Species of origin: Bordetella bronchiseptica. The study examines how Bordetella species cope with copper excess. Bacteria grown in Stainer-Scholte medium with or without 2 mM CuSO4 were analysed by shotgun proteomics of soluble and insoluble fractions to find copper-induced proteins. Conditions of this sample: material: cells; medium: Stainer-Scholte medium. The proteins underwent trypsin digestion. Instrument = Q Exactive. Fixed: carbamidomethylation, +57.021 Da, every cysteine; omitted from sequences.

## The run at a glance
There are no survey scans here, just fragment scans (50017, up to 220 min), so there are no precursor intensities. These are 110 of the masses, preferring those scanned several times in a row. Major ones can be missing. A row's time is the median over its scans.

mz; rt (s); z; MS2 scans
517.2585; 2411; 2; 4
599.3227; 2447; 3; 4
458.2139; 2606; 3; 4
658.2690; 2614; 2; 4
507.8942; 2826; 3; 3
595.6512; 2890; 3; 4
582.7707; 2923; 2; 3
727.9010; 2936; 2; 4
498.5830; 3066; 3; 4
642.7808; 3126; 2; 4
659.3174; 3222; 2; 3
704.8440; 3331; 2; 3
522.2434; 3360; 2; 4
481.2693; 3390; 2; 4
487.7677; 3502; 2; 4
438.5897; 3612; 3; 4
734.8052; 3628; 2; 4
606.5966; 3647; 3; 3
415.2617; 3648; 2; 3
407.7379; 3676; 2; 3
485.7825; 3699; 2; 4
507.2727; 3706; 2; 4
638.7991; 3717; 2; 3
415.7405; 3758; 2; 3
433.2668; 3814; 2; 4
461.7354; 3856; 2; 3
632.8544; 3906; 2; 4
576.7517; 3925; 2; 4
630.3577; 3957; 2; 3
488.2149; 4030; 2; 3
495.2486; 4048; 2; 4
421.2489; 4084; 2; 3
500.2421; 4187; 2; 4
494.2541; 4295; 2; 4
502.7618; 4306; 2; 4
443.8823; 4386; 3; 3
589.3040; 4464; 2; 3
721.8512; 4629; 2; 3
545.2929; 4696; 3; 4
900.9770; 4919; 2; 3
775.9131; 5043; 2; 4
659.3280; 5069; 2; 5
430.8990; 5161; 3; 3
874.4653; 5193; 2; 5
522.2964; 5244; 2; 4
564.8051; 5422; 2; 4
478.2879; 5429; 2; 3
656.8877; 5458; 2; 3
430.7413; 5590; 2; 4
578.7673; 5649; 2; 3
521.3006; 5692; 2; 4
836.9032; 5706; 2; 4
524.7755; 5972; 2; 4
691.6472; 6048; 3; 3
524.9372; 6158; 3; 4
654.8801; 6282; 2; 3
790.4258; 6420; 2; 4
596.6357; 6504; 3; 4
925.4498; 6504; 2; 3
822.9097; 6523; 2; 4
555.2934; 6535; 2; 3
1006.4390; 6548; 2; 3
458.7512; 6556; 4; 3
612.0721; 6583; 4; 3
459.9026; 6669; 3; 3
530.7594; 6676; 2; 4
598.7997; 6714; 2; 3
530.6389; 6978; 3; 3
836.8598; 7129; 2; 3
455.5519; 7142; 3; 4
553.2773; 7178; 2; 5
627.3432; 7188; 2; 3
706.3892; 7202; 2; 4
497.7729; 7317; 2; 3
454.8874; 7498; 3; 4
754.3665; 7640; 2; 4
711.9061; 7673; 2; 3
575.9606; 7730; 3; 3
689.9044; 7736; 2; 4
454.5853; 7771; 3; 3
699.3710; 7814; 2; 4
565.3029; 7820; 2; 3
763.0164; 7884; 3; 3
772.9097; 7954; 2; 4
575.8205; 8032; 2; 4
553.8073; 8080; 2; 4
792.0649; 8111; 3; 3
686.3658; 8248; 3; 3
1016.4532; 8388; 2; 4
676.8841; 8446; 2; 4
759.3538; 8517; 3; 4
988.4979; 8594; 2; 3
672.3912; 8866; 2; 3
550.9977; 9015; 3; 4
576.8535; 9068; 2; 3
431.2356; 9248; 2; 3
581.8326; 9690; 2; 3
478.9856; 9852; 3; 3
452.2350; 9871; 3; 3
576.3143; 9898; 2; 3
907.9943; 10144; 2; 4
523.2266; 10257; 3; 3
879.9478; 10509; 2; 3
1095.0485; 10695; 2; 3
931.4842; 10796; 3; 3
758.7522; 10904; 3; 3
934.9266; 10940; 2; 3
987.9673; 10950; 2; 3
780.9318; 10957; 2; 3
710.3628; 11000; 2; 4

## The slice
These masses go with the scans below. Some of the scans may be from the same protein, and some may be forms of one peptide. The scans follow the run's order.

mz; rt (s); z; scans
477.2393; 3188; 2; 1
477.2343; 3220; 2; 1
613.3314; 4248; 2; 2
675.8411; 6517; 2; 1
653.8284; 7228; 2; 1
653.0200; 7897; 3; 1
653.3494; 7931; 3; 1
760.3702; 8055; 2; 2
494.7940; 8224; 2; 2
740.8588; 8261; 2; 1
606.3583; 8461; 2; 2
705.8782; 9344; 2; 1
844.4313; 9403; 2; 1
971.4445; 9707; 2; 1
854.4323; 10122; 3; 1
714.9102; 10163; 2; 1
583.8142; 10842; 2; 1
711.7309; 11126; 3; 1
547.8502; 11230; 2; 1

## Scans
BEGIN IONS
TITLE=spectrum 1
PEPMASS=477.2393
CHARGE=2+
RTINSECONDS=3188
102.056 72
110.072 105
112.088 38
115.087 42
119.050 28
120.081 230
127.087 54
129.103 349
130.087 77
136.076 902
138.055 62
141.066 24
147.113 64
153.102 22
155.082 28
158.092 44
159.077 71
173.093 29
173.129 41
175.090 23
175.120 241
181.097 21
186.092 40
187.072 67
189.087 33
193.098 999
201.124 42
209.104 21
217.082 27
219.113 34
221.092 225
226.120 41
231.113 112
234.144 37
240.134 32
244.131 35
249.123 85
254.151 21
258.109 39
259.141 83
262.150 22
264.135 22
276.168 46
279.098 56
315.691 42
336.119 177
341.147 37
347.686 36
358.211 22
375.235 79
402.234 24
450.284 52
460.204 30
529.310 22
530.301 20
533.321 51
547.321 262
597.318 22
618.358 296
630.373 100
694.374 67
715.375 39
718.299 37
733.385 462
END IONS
Assignments: imm(R-NH3) = 112.088; imm(Y) = 136.076; internal AT-H2O = 155.082; y1-NH3 = 158.092; internal DA-CO = 159.077; internal AT = 173.093; internal TV-CO = 173.129; y1 = 175.120; internal DA = 187.072; a2 = 193.098; internal TV = 201.124; b2 = 221.092; internal AAT-H2O = 226.120; internal AAT = 244.131; internal DAA = 258.109; y2-NH3 = 259.141; y2 = 276.168; internal YD = 279.098; b3 = 336.119; y3-NH3 = 358.211; y3 = 375.235; y5-H2O = 529.310; y5 = 547.321; y6 = 618.358; y7-H2O = 715.375; y7 = 733.385
Matches:
1. GYDAATVTR (prob. 0.99)

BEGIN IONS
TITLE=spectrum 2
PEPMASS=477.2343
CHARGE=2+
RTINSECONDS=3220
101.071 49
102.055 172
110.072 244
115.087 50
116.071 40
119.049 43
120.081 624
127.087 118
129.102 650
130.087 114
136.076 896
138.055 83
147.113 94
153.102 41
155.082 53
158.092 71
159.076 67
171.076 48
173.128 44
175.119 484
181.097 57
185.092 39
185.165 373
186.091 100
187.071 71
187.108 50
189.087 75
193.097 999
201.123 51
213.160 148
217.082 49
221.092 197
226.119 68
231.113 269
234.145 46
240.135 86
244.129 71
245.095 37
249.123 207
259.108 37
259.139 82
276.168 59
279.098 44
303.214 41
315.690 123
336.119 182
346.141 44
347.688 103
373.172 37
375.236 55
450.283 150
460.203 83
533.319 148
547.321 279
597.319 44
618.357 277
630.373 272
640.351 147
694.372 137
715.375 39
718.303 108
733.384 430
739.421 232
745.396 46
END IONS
Same precursor as scan 1. Recurring here: scan 1's b2, b3, y1, y2, y3, y5, y6 and y7.
Assignments: imm(Y) = 136.076; y1-NH3 = 158.092; y1 = 175.119; a2 = 193.097; b2 = 221.092; internal AAT-H2O = 226.119; internal AAT = 244.129; y2-NH3 = 259.139; y2 = 276.168; b3 = 336.119; y3 = 375.236; y5 = 547.321; y6 = 618.357; y7-H2O = 715.375; y7 = 733.384
Matches:
1. GYDAATVTR (prob. 0.90)

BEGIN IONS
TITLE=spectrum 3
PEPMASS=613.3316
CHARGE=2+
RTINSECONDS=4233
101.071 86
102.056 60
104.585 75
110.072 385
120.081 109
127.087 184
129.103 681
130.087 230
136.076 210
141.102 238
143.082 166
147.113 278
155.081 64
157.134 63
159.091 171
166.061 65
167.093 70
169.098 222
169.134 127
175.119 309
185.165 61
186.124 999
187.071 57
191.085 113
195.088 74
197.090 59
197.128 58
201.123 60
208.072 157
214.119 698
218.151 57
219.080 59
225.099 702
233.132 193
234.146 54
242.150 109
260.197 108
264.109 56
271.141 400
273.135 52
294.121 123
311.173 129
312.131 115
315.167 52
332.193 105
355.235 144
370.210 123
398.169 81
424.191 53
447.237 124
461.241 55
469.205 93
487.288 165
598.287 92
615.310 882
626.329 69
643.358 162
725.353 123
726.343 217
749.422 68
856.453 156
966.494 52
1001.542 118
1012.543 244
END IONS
Assignments: imm(Q) = 101.071; imm(E) = 102.056; internal PG-CO = 127.087; y1-H2O = 129.103; y1-NH3 = 130.087; y1 = 147.113; internal PG = 155.081; a2 = 186.124; internal GE = 187.071; b2-NH3 = 197.090; y2-NH3 = 201.123; b2 = 214.119; y2 = 218.151; internal IQ = 242.150; b3 = 271.141; y3-NH3 = 315.167; y3 = 332.193; b4 = 370.210; internal PGEN = 398.169; y4 = 461.241; internal PGENA = 469.205; y6-NH3 = 598.287; y6 = 615.310; y7-H2O = 725.353; y7-NH3 = 726.343; y8 = 856.453; y10 = 1012.543
Matches:
1. NVGVIQPGENAK (prob. 0.99)

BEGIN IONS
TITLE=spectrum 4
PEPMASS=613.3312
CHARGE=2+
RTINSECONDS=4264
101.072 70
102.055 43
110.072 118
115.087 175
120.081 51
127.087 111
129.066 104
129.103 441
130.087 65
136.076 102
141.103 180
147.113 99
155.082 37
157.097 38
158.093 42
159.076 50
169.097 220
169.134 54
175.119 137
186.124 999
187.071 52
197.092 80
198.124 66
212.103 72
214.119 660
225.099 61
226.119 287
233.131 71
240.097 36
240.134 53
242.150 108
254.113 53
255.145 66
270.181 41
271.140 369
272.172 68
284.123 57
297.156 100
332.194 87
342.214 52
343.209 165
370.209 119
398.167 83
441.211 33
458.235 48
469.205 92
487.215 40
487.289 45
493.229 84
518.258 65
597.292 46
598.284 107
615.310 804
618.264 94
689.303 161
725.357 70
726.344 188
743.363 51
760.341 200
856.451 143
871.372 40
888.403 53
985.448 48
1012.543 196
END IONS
Same precursor as scan 3. Shared peaks include scan 3's b2, b3, b4, y1, y3, y6, y8 and y10.
Assignments: imm(Q) = 101.072; imm(E) = 102.055; internal PG-CO = 127.087; y1-H2O = 129.103; y1-NH3 = 130.087; y1 = 147.113; internal PG = 155.082; internal VG = 157.097; internal GE-CO = 159.076; a2 = 186.124; internal GE = 187.071; b2-NH3 = 197.092; internal QP-CO = 198.124; b2 = 214.119; internal QP = 226.119; internal IQ = 242.150; b3-NH3 = 254.113; internal GVI = 270.181; b3 = 271.140; internal PGE = 284.123; y3 = 332.194; a4 = 342.214; b4 = 370.209; internal PGEN = 398.167; internal PGENA = 469.205; y5 = 518.258; y6-NH3 = 598.284; y6 = 615.310; y7-H2O = 725.357; y7-NH3 = 726.344; y7 = 743.363; y8 = 856.451; y10 = 1012.543
Matches:
1. NVGVIQPGENAK (prob. 0.99)

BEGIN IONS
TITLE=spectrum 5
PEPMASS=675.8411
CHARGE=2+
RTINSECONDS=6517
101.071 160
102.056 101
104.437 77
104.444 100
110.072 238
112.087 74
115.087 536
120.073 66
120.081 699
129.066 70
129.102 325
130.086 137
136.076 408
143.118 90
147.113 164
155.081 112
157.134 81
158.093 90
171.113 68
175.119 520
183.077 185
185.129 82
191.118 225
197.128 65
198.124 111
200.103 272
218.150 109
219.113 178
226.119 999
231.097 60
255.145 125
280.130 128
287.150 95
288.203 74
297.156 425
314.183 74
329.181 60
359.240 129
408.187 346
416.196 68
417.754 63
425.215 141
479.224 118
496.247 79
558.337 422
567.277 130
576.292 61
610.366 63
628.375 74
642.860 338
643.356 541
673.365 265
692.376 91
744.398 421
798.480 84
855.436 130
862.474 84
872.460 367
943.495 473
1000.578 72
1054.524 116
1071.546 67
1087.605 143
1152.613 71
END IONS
Assignments: imm(Q) = 101.071; imm(R-NH3) = 112.087; a2 = 155.081; y1-NH3 = 158.093; y1 = 175.119; b2 = 183.077; b3 = 280.130; y2 = 288.203; internal APQ = 297.156; y3 = 359.240; b4 = 408.187; internal PQAQ = 425.215; b5 = 479.224; y5 = 558.337; y11-NH3 2+ = 576.292; y6 = 673.365; y7 = 744.398; y8-NH3 = 855.436; y8 = 872.460; y9 = 943.495; y10-NH3 = 1054.524; y10 = 1071.546
Matches:
1. [Gln->pyro-Glu]-QAPQAQADAQAIR (prob. 0.99)

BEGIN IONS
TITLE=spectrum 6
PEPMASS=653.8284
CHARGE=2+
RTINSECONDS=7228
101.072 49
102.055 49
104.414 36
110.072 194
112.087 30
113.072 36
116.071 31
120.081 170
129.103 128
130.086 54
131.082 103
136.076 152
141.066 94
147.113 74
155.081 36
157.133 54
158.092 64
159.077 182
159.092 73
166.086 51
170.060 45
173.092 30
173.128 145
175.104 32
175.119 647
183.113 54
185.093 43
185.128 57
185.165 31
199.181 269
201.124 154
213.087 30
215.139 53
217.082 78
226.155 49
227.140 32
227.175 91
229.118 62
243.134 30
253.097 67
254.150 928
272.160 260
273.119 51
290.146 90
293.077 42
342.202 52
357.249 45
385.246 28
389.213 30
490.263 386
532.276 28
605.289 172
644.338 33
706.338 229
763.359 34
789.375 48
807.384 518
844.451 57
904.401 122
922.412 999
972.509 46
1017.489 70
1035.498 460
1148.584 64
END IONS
Assignments: imm(R-NH3) = 112.087; a2 = 131.082; b2-H2O = 141.066; y1-NH3 = 158.092; b2 = 159.077; internal SL-CO = 173.128; y1 = 175.119; internal SL-H2O = 183.113; internal LL-CO = 199.181; internal SL = 201.124; internal DT = 217.082; internal LL = 227.175; internal LD = 229.118; b3-H2O = 254.150; b3 = 272.160; y2-NH3 = 273.119; y2 = 290.146; internal LLD = 342.202; a4 = 357.249; b4 = 385.246; y3 = 389.213; y4 = 490.263; y5 = 605.289; y6 = 706.338; y7-H2O = 789.375; y7 = 807.384; y8-H2O = 904.401; y8 = 922.412; y9-H2O = 1017.489; y9 = 1035.498; y10 = 1148.584
Matches:
1. ASLLDTTDTVDR (prob. 0.99)

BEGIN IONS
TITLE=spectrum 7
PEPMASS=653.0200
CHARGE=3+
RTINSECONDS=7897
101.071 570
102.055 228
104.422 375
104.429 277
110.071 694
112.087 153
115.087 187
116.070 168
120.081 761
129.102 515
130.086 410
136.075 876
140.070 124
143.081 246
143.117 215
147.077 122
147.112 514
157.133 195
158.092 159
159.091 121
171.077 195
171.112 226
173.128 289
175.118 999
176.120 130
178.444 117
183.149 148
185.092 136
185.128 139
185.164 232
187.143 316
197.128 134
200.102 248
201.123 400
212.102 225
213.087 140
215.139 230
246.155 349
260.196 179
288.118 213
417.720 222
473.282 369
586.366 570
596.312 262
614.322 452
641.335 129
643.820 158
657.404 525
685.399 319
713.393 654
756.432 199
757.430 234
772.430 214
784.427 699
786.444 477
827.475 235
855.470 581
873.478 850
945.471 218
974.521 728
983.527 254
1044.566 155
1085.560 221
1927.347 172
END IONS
Assignments: imm(Q) = 101.071; imm(E) = 102.055; imm(R-NH3) = 112.087; y1-NH3 = 158.092; y1 = 175.118; y1 isotope = 176.120; y2 = 246.155; internal SEA = 288.118; y4 = 473.282; y5 = 586.366; b6-H2O = 596.312; b6 = 614.322; y6 = 657.404; a7 = 685.399; b7 = 713.393; a8 = 756.432; b8 = 784.427; y7 = 786.444; a9 = 827.475; b9 = 855.470; y8 = 873.478; y9 = 974.521; b10 = 983.527; y10-NH3 = 1085.560
Matches:
1. IRDAASVAAQTSEAIQVAR (prob. 0.99)

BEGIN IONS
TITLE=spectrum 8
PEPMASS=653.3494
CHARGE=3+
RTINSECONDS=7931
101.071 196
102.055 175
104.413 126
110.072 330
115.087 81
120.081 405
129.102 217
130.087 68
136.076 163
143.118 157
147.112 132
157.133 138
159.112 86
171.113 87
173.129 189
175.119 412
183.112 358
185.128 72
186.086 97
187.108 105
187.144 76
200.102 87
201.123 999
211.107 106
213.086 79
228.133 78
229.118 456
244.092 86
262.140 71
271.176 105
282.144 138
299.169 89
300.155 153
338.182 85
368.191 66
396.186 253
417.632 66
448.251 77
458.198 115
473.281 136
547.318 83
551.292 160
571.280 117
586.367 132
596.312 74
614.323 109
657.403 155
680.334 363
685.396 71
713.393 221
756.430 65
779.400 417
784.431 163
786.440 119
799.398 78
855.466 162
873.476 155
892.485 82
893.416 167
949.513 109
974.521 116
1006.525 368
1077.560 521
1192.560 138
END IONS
Relative to scan 7, this peptide measures about 0.99 Da heavier. The peaks in common include that scan's b9, y1, y4, y5, y6, y7, y8 and y9.
Assignments: imm(Q) = 101.071; imm(E) = 102.055; y1 = 175.119; b3-NH3 = 368.191; y4 = 473.281; y5 = 586.367; b6-H2O = 596.312; b6 = 614.323; y6 = 657.403; a7 = 685.396; b7 = 713.393; a8 = 756.430; b8 = 784.431; y7 = 786.440; b9 = 855.466; y8 = 873.476; y9 = 974.521
Matches:
1. IRDAASVAAQ[Deamidated]TSEAIQVAR (prob. 0.50)
2. IRDAASVAAQTSEAIQVAR as its M+1 isotope (prob. 0.40)

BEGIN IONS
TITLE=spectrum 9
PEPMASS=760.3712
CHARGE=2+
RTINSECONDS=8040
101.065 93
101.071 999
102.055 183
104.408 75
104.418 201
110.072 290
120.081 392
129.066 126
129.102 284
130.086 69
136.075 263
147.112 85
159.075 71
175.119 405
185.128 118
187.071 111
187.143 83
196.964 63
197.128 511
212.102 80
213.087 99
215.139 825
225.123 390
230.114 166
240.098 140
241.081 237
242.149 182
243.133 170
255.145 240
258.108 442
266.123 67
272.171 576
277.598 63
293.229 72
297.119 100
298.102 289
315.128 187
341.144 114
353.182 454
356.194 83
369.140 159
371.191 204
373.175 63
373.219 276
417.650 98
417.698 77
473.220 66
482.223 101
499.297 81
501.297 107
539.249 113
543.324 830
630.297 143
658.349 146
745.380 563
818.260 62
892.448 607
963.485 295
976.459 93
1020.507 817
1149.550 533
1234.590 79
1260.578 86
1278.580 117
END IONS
Assignments: imm(Q) = 101.071; a1 = 102.055; imm(F) = 120.081; internal GA = 129.066; internal EG-CO = 159.075; y1 = 175.119; internal EG = 187.071; a2 = 215.139; b2-H2O = 225.123; internal QE-CO = 230.114; internal QE-H2O = 240.098; internal IQ = 242.149; b2 = 243.133; y2-NH3 = 255.145; internal QE = 258.108; y2 = 272.171; internal QEG-H2O = 297.119; internal QEG = 315.128; b3-H2O = 353.182; y3-NH3 = 356.194; b3 = 371.191; y3 = 373.219; b4-H2O = 482.223; b5-H2O = 539.249; y5 = 543.324; y12-H2O 2+ = 630.297; y6 = 658.349; y7 = 745.380; y8 = 892.448; y9 = 963.485; y10 = 1020.507; y11 = 1149.550; y12-NH3 = 1260.578
Matches:
1. EIQEGAFSDGITPR (prob. 0.99)

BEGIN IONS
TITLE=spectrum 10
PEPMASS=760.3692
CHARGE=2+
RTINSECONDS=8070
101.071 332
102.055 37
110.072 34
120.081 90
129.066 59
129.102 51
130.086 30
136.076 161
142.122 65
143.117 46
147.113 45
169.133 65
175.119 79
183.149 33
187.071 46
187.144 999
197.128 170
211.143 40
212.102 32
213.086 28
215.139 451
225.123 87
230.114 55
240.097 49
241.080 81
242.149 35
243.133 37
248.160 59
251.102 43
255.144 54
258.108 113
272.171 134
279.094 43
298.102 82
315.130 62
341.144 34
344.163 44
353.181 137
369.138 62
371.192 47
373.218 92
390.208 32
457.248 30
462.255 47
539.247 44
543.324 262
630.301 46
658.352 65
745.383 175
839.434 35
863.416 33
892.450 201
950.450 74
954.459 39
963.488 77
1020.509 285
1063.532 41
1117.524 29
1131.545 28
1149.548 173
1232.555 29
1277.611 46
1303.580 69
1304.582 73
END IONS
Same precursor as scan 9. Recurring here: scan 9's y3, y5, y6, y7, y8, y9, y10 and y11.
Assignments: imm(Q) = 101.071; a1 = 102.055; imm(F) = 120.081; internal GA = 129.066; y1 = 175.119; internal EG = 187.071; a2 = 215.139; b2-H2O = 225.123; internal QE-CO = 230.114; internal QE-H2O = 240.097; internal IQ = 242.149; b2 = 243.133; y2-NH3 = 255.144; internal QE = 258.108; y2 = 272.171; internal QEG = 315.130; b3-H2O = 353.181; b3 = 371.192; y3 = 373.218; b5-H2O = 539.247; y5 = 543.324; y12-H2O 2+ = 630.301; y6 = 658.352; y7 = 745.383; y8 = 892.450; y9 = 963.488; y10 = 1020.509; y11-H2O = 1131.545; y11 = 1149.548; y12 = 1277.611
Matches:
1. EIQEGAFSDGITPR (prob. 0.99)

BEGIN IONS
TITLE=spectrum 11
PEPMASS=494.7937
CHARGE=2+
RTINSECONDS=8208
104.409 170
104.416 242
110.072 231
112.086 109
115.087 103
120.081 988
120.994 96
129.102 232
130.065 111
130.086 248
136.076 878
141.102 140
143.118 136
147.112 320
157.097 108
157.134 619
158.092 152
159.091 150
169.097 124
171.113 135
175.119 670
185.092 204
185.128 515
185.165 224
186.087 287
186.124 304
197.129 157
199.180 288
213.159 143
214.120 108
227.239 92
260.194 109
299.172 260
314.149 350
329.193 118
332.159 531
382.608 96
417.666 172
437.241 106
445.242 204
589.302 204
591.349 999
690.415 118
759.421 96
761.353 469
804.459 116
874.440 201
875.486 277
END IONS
Assignments: imm(F) = 120.081; y1-H2O = 129.102; y1-NH3 = 130.086; y1 = 147.112; a2 = 157.134; b2 = 185.128; y2 = 260.194; b3 = 299.172; internal PSF-H2O = 314.149; internal PSF = 332.159; internal PSFI = 445.242; y5 = 591.349; y6 = 690.415; y7 = 804.459; y8 = 875.486
Matches:
1. IANVPSFIK (prob. 0.99)

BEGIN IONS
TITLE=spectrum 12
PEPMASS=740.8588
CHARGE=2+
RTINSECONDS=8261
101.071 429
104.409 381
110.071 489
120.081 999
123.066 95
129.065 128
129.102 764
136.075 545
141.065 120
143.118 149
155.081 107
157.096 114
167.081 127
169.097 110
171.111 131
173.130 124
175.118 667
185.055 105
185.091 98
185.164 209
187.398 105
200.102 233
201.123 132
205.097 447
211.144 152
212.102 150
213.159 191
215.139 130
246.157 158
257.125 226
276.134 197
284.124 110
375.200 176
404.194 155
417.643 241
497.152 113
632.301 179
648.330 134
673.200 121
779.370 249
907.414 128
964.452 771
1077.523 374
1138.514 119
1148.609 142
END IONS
Assignments: imm(Q) = 101.071; imm(F) = 120.081; y1 = 175.118; b2 = 205.097; internal GAQ = 257.125; b3 = 276.134; y3 = 375.200; b4 = 404.194; y5 = 632.301; y6 = 779.370; y7 = 907.414; y8 = 964.452; y9 = 1077.523
Matches:
1. FGAQLGQFEQAER (prob. 0.99)

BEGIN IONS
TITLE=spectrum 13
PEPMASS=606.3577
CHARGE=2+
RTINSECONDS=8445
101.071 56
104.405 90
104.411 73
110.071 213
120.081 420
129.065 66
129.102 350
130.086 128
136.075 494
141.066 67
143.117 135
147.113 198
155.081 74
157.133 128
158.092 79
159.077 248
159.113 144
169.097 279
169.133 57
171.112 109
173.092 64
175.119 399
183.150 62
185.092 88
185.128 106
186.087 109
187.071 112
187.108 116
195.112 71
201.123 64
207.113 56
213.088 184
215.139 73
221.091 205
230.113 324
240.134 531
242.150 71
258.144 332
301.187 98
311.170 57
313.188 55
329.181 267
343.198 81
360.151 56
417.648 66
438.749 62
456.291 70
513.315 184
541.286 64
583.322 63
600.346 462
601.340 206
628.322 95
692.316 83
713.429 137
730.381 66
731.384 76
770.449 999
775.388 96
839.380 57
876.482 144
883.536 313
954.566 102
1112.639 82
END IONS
Assignments: internal SA-H2O = 141.066; internal IG-CO = 143.117; internal GP = 155.081; internal AI-CO = 157.133; y1-NH3 = 158.092; internal SA = 159.077; a2 = 159.113; b2-H2O = 169.097; internal IG = 171.112; y1 = 175.119; internal AI = 185.128; b2 = 187.108; internal IS = 201.123; internal SAA = 230.113; b3-H2O = 240.134; internal AIG = 242.150; b3 = 258.144; a4 = 301.187; b4-H2O = 311.170; internal AAIG = 313.188; b4 = 329.181; internal SAAI = 343.198; y4 = 456.291; y5 = 513.315; y6-NH3 = 583.322; y6 = 600.346; y7 = 713.429; y8 = 770.449; y9 = 883.536; y10 = 954.566; y12 = 1112.639
Matches:
1. VSAAIGISGPLAR (prob. 0.99)

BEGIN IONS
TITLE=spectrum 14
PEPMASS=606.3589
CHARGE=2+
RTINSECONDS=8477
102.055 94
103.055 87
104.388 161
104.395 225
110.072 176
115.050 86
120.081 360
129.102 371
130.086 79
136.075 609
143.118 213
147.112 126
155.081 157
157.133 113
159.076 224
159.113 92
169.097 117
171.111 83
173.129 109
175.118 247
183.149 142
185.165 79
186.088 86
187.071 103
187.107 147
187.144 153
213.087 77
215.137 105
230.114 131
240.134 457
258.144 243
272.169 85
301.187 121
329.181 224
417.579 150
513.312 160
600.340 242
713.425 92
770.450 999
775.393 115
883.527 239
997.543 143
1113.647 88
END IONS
The same precursor as scan 13. The peaks in common include scan 13's b3, b4, y1, y5, y6, y7, y8 and y9.
Assignments: internal IG-CO = 143.118; internal GP = 155.081; internal SA = 159.076; a2 = 159.113; b2-H2O = 169.097; internal IG = 171.111; y1 = 175.118; b2 = 187.107; internal SAA = 230.114; b3-H2O = 240.134; b3 = 258.144; a4 = 301.187; b4 = 329.181; y5 = 513.312; y6 = 600.340; y7 = 713.425; y8 = 770.450; y9 = 883.527
Matches:
1. VSAAIGISGPLAR (prob. 0.99)

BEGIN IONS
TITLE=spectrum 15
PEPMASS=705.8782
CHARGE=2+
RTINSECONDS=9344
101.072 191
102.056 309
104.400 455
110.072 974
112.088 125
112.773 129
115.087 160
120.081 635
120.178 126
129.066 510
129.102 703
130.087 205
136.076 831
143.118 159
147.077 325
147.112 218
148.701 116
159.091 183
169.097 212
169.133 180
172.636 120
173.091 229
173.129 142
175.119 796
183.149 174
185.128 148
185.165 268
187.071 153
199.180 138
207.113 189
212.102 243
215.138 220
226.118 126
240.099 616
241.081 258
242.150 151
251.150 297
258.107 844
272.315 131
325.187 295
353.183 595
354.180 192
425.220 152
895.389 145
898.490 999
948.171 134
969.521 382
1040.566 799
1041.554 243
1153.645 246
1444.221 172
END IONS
Assignments: imm(Q) = 101.072; a1 = 102.056; imm(R-NH3) = 112.088; imm(W) = 159.091; y1 = 175.119; b2-H2O = 240.099; b2-NH3 = 241.081; b2 = 258.107; b3-H2O = 353.183; y7 = 898.490; y8 = 969.521; y9 = 1040.566; y10 = 1153.645
Matches:
1. EQIAAPQQWLAR (prob. 0.90)

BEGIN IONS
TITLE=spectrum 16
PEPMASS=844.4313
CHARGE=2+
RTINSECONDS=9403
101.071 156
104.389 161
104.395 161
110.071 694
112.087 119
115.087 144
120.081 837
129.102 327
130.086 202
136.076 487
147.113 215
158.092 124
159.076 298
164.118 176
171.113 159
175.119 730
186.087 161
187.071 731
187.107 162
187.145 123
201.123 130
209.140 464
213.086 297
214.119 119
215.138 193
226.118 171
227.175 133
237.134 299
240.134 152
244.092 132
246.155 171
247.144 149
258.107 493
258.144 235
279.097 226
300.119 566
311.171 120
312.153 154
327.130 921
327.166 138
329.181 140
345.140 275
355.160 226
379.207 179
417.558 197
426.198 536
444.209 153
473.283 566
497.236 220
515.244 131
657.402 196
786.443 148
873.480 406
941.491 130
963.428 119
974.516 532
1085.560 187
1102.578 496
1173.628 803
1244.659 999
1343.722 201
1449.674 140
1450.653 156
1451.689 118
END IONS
Against scan 7, the neutral mass is about 269.19 Da lighter. The peaks in common include scan 7's y1, y2, y4, y6, y7, y8 and y9. Shifted by that mass: scan 7's b6 to 345.140 (b4 here), b7 to 444.209 (b5 here), b8 to 515.244 (b6 here).
Assignments: imm(Q) = 101.071; imm(R-NH3) = 112.087; y1-NH3 = 158.092; a2 = 159.076; internal VA = 171.113; y1 = 175.119; b2 = 187.071; internal SV = 187.107; internal ASV-H2O = 240.134; y2 = 246.155; b3 = 258.107; internal ASV = 258.144; b4-H2O = 327.130; internal AASV = 329.181; b4 = 345.140; b5-H2O = 426.198; b5 = 444.209; y4 = 473.283; b6-H2O = 497.236; b6 = 515.244; y6 = 657.402; y7 = 786.443; y8 = 873.480; y9 = 974.516; y10-NH3 = 1085.560; y10 = 1102.578; y11 = 1173.628; y12 = 1244.659; y13 = 1343.722
Matches:
1. DAASVAAQTSEAIQVAR (prob. 0.99)

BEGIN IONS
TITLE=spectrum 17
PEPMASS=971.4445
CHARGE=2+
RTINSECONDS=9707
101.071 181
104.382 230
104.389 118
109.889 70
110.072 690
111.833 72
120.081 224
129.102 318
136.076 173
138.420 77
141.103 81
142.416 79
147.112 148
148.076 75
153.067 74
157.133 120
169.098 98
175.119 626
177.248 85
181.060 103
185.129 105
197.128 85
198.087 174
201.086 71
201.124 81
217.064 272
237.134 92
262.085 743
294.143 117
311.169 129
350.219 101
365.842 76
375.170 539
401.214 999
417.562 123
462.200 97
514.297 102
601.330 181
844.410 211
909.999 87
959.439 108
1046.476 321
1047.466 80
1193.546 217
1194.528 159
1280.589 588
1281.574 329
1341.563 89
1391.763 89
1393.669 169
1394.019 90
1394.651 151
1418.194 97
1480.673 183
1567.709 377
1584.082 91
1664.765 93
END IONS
Assignments: imm(F) = 120.081; y1 = 175.119; b2-CH4SO = 198.087; internal LS = 201.124; b2 = 262.085; b3-CH4SO = 311.169; b3 = 375.170; y3 = 401.214; b4 = 462.200; y4 = 514.297; y5 = 601.330; y7 = 844.410; y8 = 959.439; y9 = 1046.476; y10 = 1193.546; b11-H2O = 1194.528; y11 = 1280.589; b12 = 1341.563; y12 = 1393.669; y13 = 1480.673; y14 = 1567.709
Matches:
1. M[Oxidation]NLSSLSFSDNESIPER (prob. 0.99)

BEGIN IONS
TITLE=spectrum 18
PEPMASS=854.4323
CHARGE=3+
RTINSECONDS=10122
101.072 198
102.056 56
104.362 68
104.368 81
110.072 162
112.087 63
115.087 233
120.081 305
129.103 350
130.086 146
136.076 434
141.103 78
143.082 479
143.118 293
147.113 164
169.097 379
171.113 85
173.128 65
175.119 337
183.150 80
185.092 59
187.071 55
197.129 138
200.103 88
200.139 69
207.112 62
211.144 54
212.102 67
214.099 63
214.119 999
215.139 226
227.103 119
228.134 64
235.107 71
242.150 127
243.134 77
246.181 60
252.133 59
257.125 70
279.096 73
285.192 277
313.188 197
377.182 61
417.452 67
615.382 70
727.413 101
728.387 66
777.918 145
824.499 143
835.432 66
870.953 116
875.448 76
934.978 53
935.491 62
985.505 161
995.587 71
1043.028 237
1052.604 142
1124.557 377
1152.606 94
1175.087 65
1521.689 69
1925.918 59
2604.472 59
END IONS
Assignments: imm(Q) = 101.072; imm(E) = 102.056; imm(R-NH3) = 112.087; a2 = 115.087; imm(F) = 120.081; imm(Y) = 136.076; internal PA-CO = 141.103; b2 = 143.082; internal AV-CO = 143.118; internal PA = 169.097; internal AV = 171.113; y1 = 175.119; internal AD = 187.071; internal QA = 200.103; b3 = 214.119; internal EP = 227.103; internal AAV = 242.150; internal YD = 279.096; a4 = 285.192; b4 = 313.188; y7 = 727.413; y14 2+ = 728.387; y15 2+ = 777.918; y16 2+ = 835.432; y17 2+ = 870.953; y18 2+ = 934.978; y19 2+ = 985.505; y20 2+ = 1043.028; y21 2+ = 1124.557; y12 = 1152.606
Matches:
1. AAAVYDTQADVFRPGAAEPAALAER as its M+1 isotope (prob. 0.99)

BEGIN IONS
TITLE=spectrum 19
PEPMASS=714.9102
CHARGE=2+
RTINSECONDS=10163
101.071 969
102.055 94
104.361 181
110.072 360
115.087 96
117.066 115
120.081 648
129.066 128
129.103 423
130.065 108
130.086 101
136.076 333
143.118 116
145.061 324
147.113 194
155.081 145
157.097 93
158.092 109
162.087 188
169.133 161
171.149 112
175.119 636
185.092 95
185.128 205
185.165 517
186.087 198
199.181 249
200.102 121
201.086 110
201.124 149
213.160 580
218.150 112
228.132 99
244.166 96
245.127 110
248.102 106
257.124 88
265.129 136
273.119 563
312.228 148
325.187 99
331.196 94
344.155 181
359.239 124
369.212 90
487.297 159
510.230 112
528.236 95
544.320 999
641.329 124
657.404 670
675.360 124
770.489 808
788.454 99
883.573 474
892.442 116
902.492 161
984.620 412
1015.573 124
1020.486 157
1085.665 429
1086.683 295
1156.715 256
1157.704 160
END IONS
Assignments: imm(Q) = 101.071; a2 = 117.066; internal GA = 129.066; b2 = 145.061; y1-NH3 = 158.092; y1 = 175.119; internal AL = 185.128; internal GQ = 186.087; internal QA = 200.102; internal LGG = 228.132; a3 = 245.127; internal GQA = 257.124; b3 = 273.119; b4 = 344.155; y3 = 359.239; y5 = 487.297; b6-H2O = 528.236; y6 = 544.320; b7-H2O = 641.329; y7 = 657.404; y8 = 770.489; y9 = 883.573; y10 = 984.620; y11 = 1085.665
Matches:
1. SGQATTLLLGGAALR (prob. 0.99)

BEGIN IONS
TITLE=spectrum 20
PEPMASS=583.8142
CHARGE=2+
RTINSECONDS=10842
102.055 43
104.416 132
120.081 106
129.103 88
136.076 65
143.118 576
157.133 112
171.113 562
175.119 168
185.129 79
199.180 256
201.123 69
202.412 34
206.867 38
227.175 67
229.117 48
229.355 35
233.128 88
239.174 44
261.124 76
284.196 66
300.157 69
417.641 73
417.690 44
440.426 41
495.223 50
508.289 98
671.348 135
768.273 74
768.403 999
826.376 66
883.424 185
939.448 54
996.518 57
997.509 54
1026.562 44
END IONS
Assignments: imm(F) = 120.081; imm(Y) = 136.076; a2 = 143.118; internal AL-CO = 157.133; b2 = 171.113; y1 = 175.119; internal AL = 185.129; internal LD-CO = 201.123; internal LD = 229.117; internal PY-CO = 233.128; internal PY = 261.124; b3 = 284.196; internal ALD = 300.157; internal PYSF = 495.223; y4 = 508.289; y5 = 671.348; y6 = 768.403; y7 = 883.424; y8 = 996.518
Matches:
1. VALDPYSFVR (prob. 0.99)

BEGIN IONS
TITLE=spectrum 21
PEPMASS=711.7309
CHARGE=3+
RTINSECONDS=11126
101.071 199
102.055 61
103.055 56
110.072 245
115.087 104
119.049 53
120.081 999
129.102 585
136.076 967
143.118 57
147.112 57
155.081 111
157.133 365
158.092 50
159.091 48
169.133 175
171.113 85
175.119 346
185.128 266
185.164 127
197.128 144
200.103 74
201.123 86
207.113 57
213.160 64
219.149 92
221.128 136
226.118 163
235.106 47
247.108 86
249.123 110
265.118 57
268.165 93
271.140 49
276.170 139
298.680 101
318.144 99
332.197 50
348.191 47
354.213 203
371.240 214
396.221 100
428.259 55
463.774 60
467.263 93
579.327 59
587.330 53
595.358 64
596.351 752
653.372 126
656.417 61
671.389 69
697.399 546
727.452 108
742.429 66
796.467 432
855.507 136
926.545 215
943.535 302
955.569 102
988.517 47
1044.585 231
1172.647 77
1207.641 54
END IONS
Assignments: imm(Q) = 101.071; imm(F) = 120.081; imm(Y) = 136.076; internal VA-CO = 143.118; a2 = 157.133; y1-NH3 = 158.092; internal PV-CO = 169.133; internal VA = 171.113; y1 = 175.119; b2 = 185.128; internal PV = 197.128; internal AQ = 200.103; internal VT = 201.123; internal AY-CO = 207.113; internal TF-CO = 221.128; internal PQ = 226.118; internal AY = 235.106; internal YT-H2O = 247.108; internal TF = 249.123; internal YT = 265.118; internal PVA = 268.165; internal AQA = 271.140; internal FK = 276.170; y5 2+ = 298.680; b3 = 332.197; internal TFV = 348.191; y3-NH3 = 354.213; y3 = 371.240; internal PVAQ = 396.221; b8 2+ = 428.259; b9 2+ = 463.774; internal PVAQA = 467.263; y5-NH3 = 579.327; y5 = 596.351; b6 = 656.417; y6 = 697.399; b7 = 727.452; y7 = 796.467; b8 = 855.507; b9 = 926.545; y8 = 943.535; y9 = 1044.585; b11-H2O = 1172.647; y10 = 1207.641
Matches:
1. ALFKPVAQAYTFVTPQPVR (prob. 0.99)

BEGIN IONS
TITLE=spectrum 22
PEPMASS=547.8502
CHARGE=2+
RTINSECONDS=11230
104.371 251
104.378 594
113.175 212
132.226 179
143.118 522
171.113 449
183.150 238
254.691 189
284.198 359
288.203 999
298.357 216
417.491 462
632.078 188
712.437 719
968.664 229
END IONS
Assignments: a2 = 143.118; b2 = 171.113; b3 = 284.198; y2 = 288.203; y6 = 712.437
Matches:
1. GIIVPIVDLR (prob. 0.90)

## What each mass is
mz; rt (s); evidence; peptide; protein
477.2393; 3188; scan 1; GYDAATVTR; cheW
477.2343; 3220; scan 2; GYDAATVTR; cheW
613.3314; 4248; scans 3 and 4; NVGVIQPGENAK; Thiamine pyrophosphate enzyme, N-terminal TPP binding domain protein (A0ABR4R858)
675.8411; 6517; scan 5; [Gln->pyro-Glu]-QAPQAQADAQAIR; Thiamine pyrophosphate enzyme, N-terminal TPP binding domain protein (A0ABR4R858)
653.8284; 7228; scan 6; ASLLDTTDTVDR; mlaA
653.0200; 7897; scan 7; IRDAASVAAQTSEAIQVAR; Thiamine pyrophosphate enzyme, N-terminal TPP binding domain protein (A0ABR4R858)
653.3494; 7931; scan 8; IRDAASVAAQ[Deamidated]TSEAIQVAR (uncertain); Thiamine pyrophosphate enzyme, N-terminal TPP binding domain protein (A0ABR4R858)
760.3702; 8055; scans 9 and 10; EIQEGAFSDGITPR; Raf-like protein (A0ABR4RHJ3)
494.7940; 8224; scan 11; IANVPSFIK; cheW
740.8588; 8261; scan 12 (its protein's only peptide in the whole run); FGAQLGQFEQAER; Tripartite tricarboxylate transporter family receptor (A0ABR4RAN6) (rests on one peptide)
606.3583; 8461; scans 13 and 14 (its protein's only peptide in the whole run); VSAAIGISGPLAR; Transcriptional regulator KdgR (A0ABR4R7D8) (rests on one peptide)
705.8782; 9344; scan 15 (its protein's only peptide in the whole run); EQIAAPQQWLAR; D-alanine--poly(Phosphoribitol) ligase subunit 1 (A0ABR4RJH5) (rests on one peptide)
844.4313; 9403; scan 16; DAASVAAQTSEAIQVAR; Thiamine pyrophosphate enzyme, N-terminal TPP binding domain protein (A0ABR4R858)
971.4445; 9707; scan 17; M[Oxidation]NLSSLSFSDNESIPER; Raf-like protein (A0ABR4RHJ3)
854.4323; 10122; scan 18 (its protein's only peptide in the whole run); AAAVYDTQADVFRPGAAEPAALAER as its M+1 isotope; D-alanine--poly(Phosphoribitol) ligase subunit 1 (A0ABR4RJH5) (rests on one peptide)
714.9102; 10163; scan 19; SGQATTLLLGGAALR; Thiamine pyrophosphate enzyme, N-terminal TPP binding domain protein (A0ABR4R858)
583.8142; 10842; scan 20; VALDPYSFVR; mlaA
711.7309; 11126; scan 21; ALFKPVAQAYTFVTPQPVR; mlaA
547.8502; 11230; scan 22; GIIVPIVDLR; cheW

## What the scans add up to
- Scans 1, 2, 11 and 22: 3 peptides of Chemotaxis protein CheW (cheW, A0ABR4REA5). These scans cover residues 41-58 and 65-74 of its 166 residues.
- Scans 3, 4, 5, 7, 8, 16 and 19: 5 peptides of Thiamine pyrophosphate enzyme, N-terminal TPP binding domain protein (L490_1195, A0ABR4R858). These scans cover residues 129-147, 179-191, 199-213 and 456-467 of its 519 residues.
- Scans 6, 20 and 21: 3 peptides of Lipid assymetry maintenance protein MlaA (mlaA, A0ABR4RKS8). These scans cover residues 51-69 and 196-217 of its 264 residues.
- Scans 9, 10 and 17: 2 peptides of Raf-like protein (L490_4168, A0ABR4RHJ3). These scans cover residues 1-17 and 97-110 of its 218 residues.
- Scans 15 and 18: 2 peptides of D-alanine--poly(Phosphoribitol) ligase subunit 1 (L490_4203, A0ABR4RJH5). These scans cover residues 101-125 and 200-211 of its 484 residues.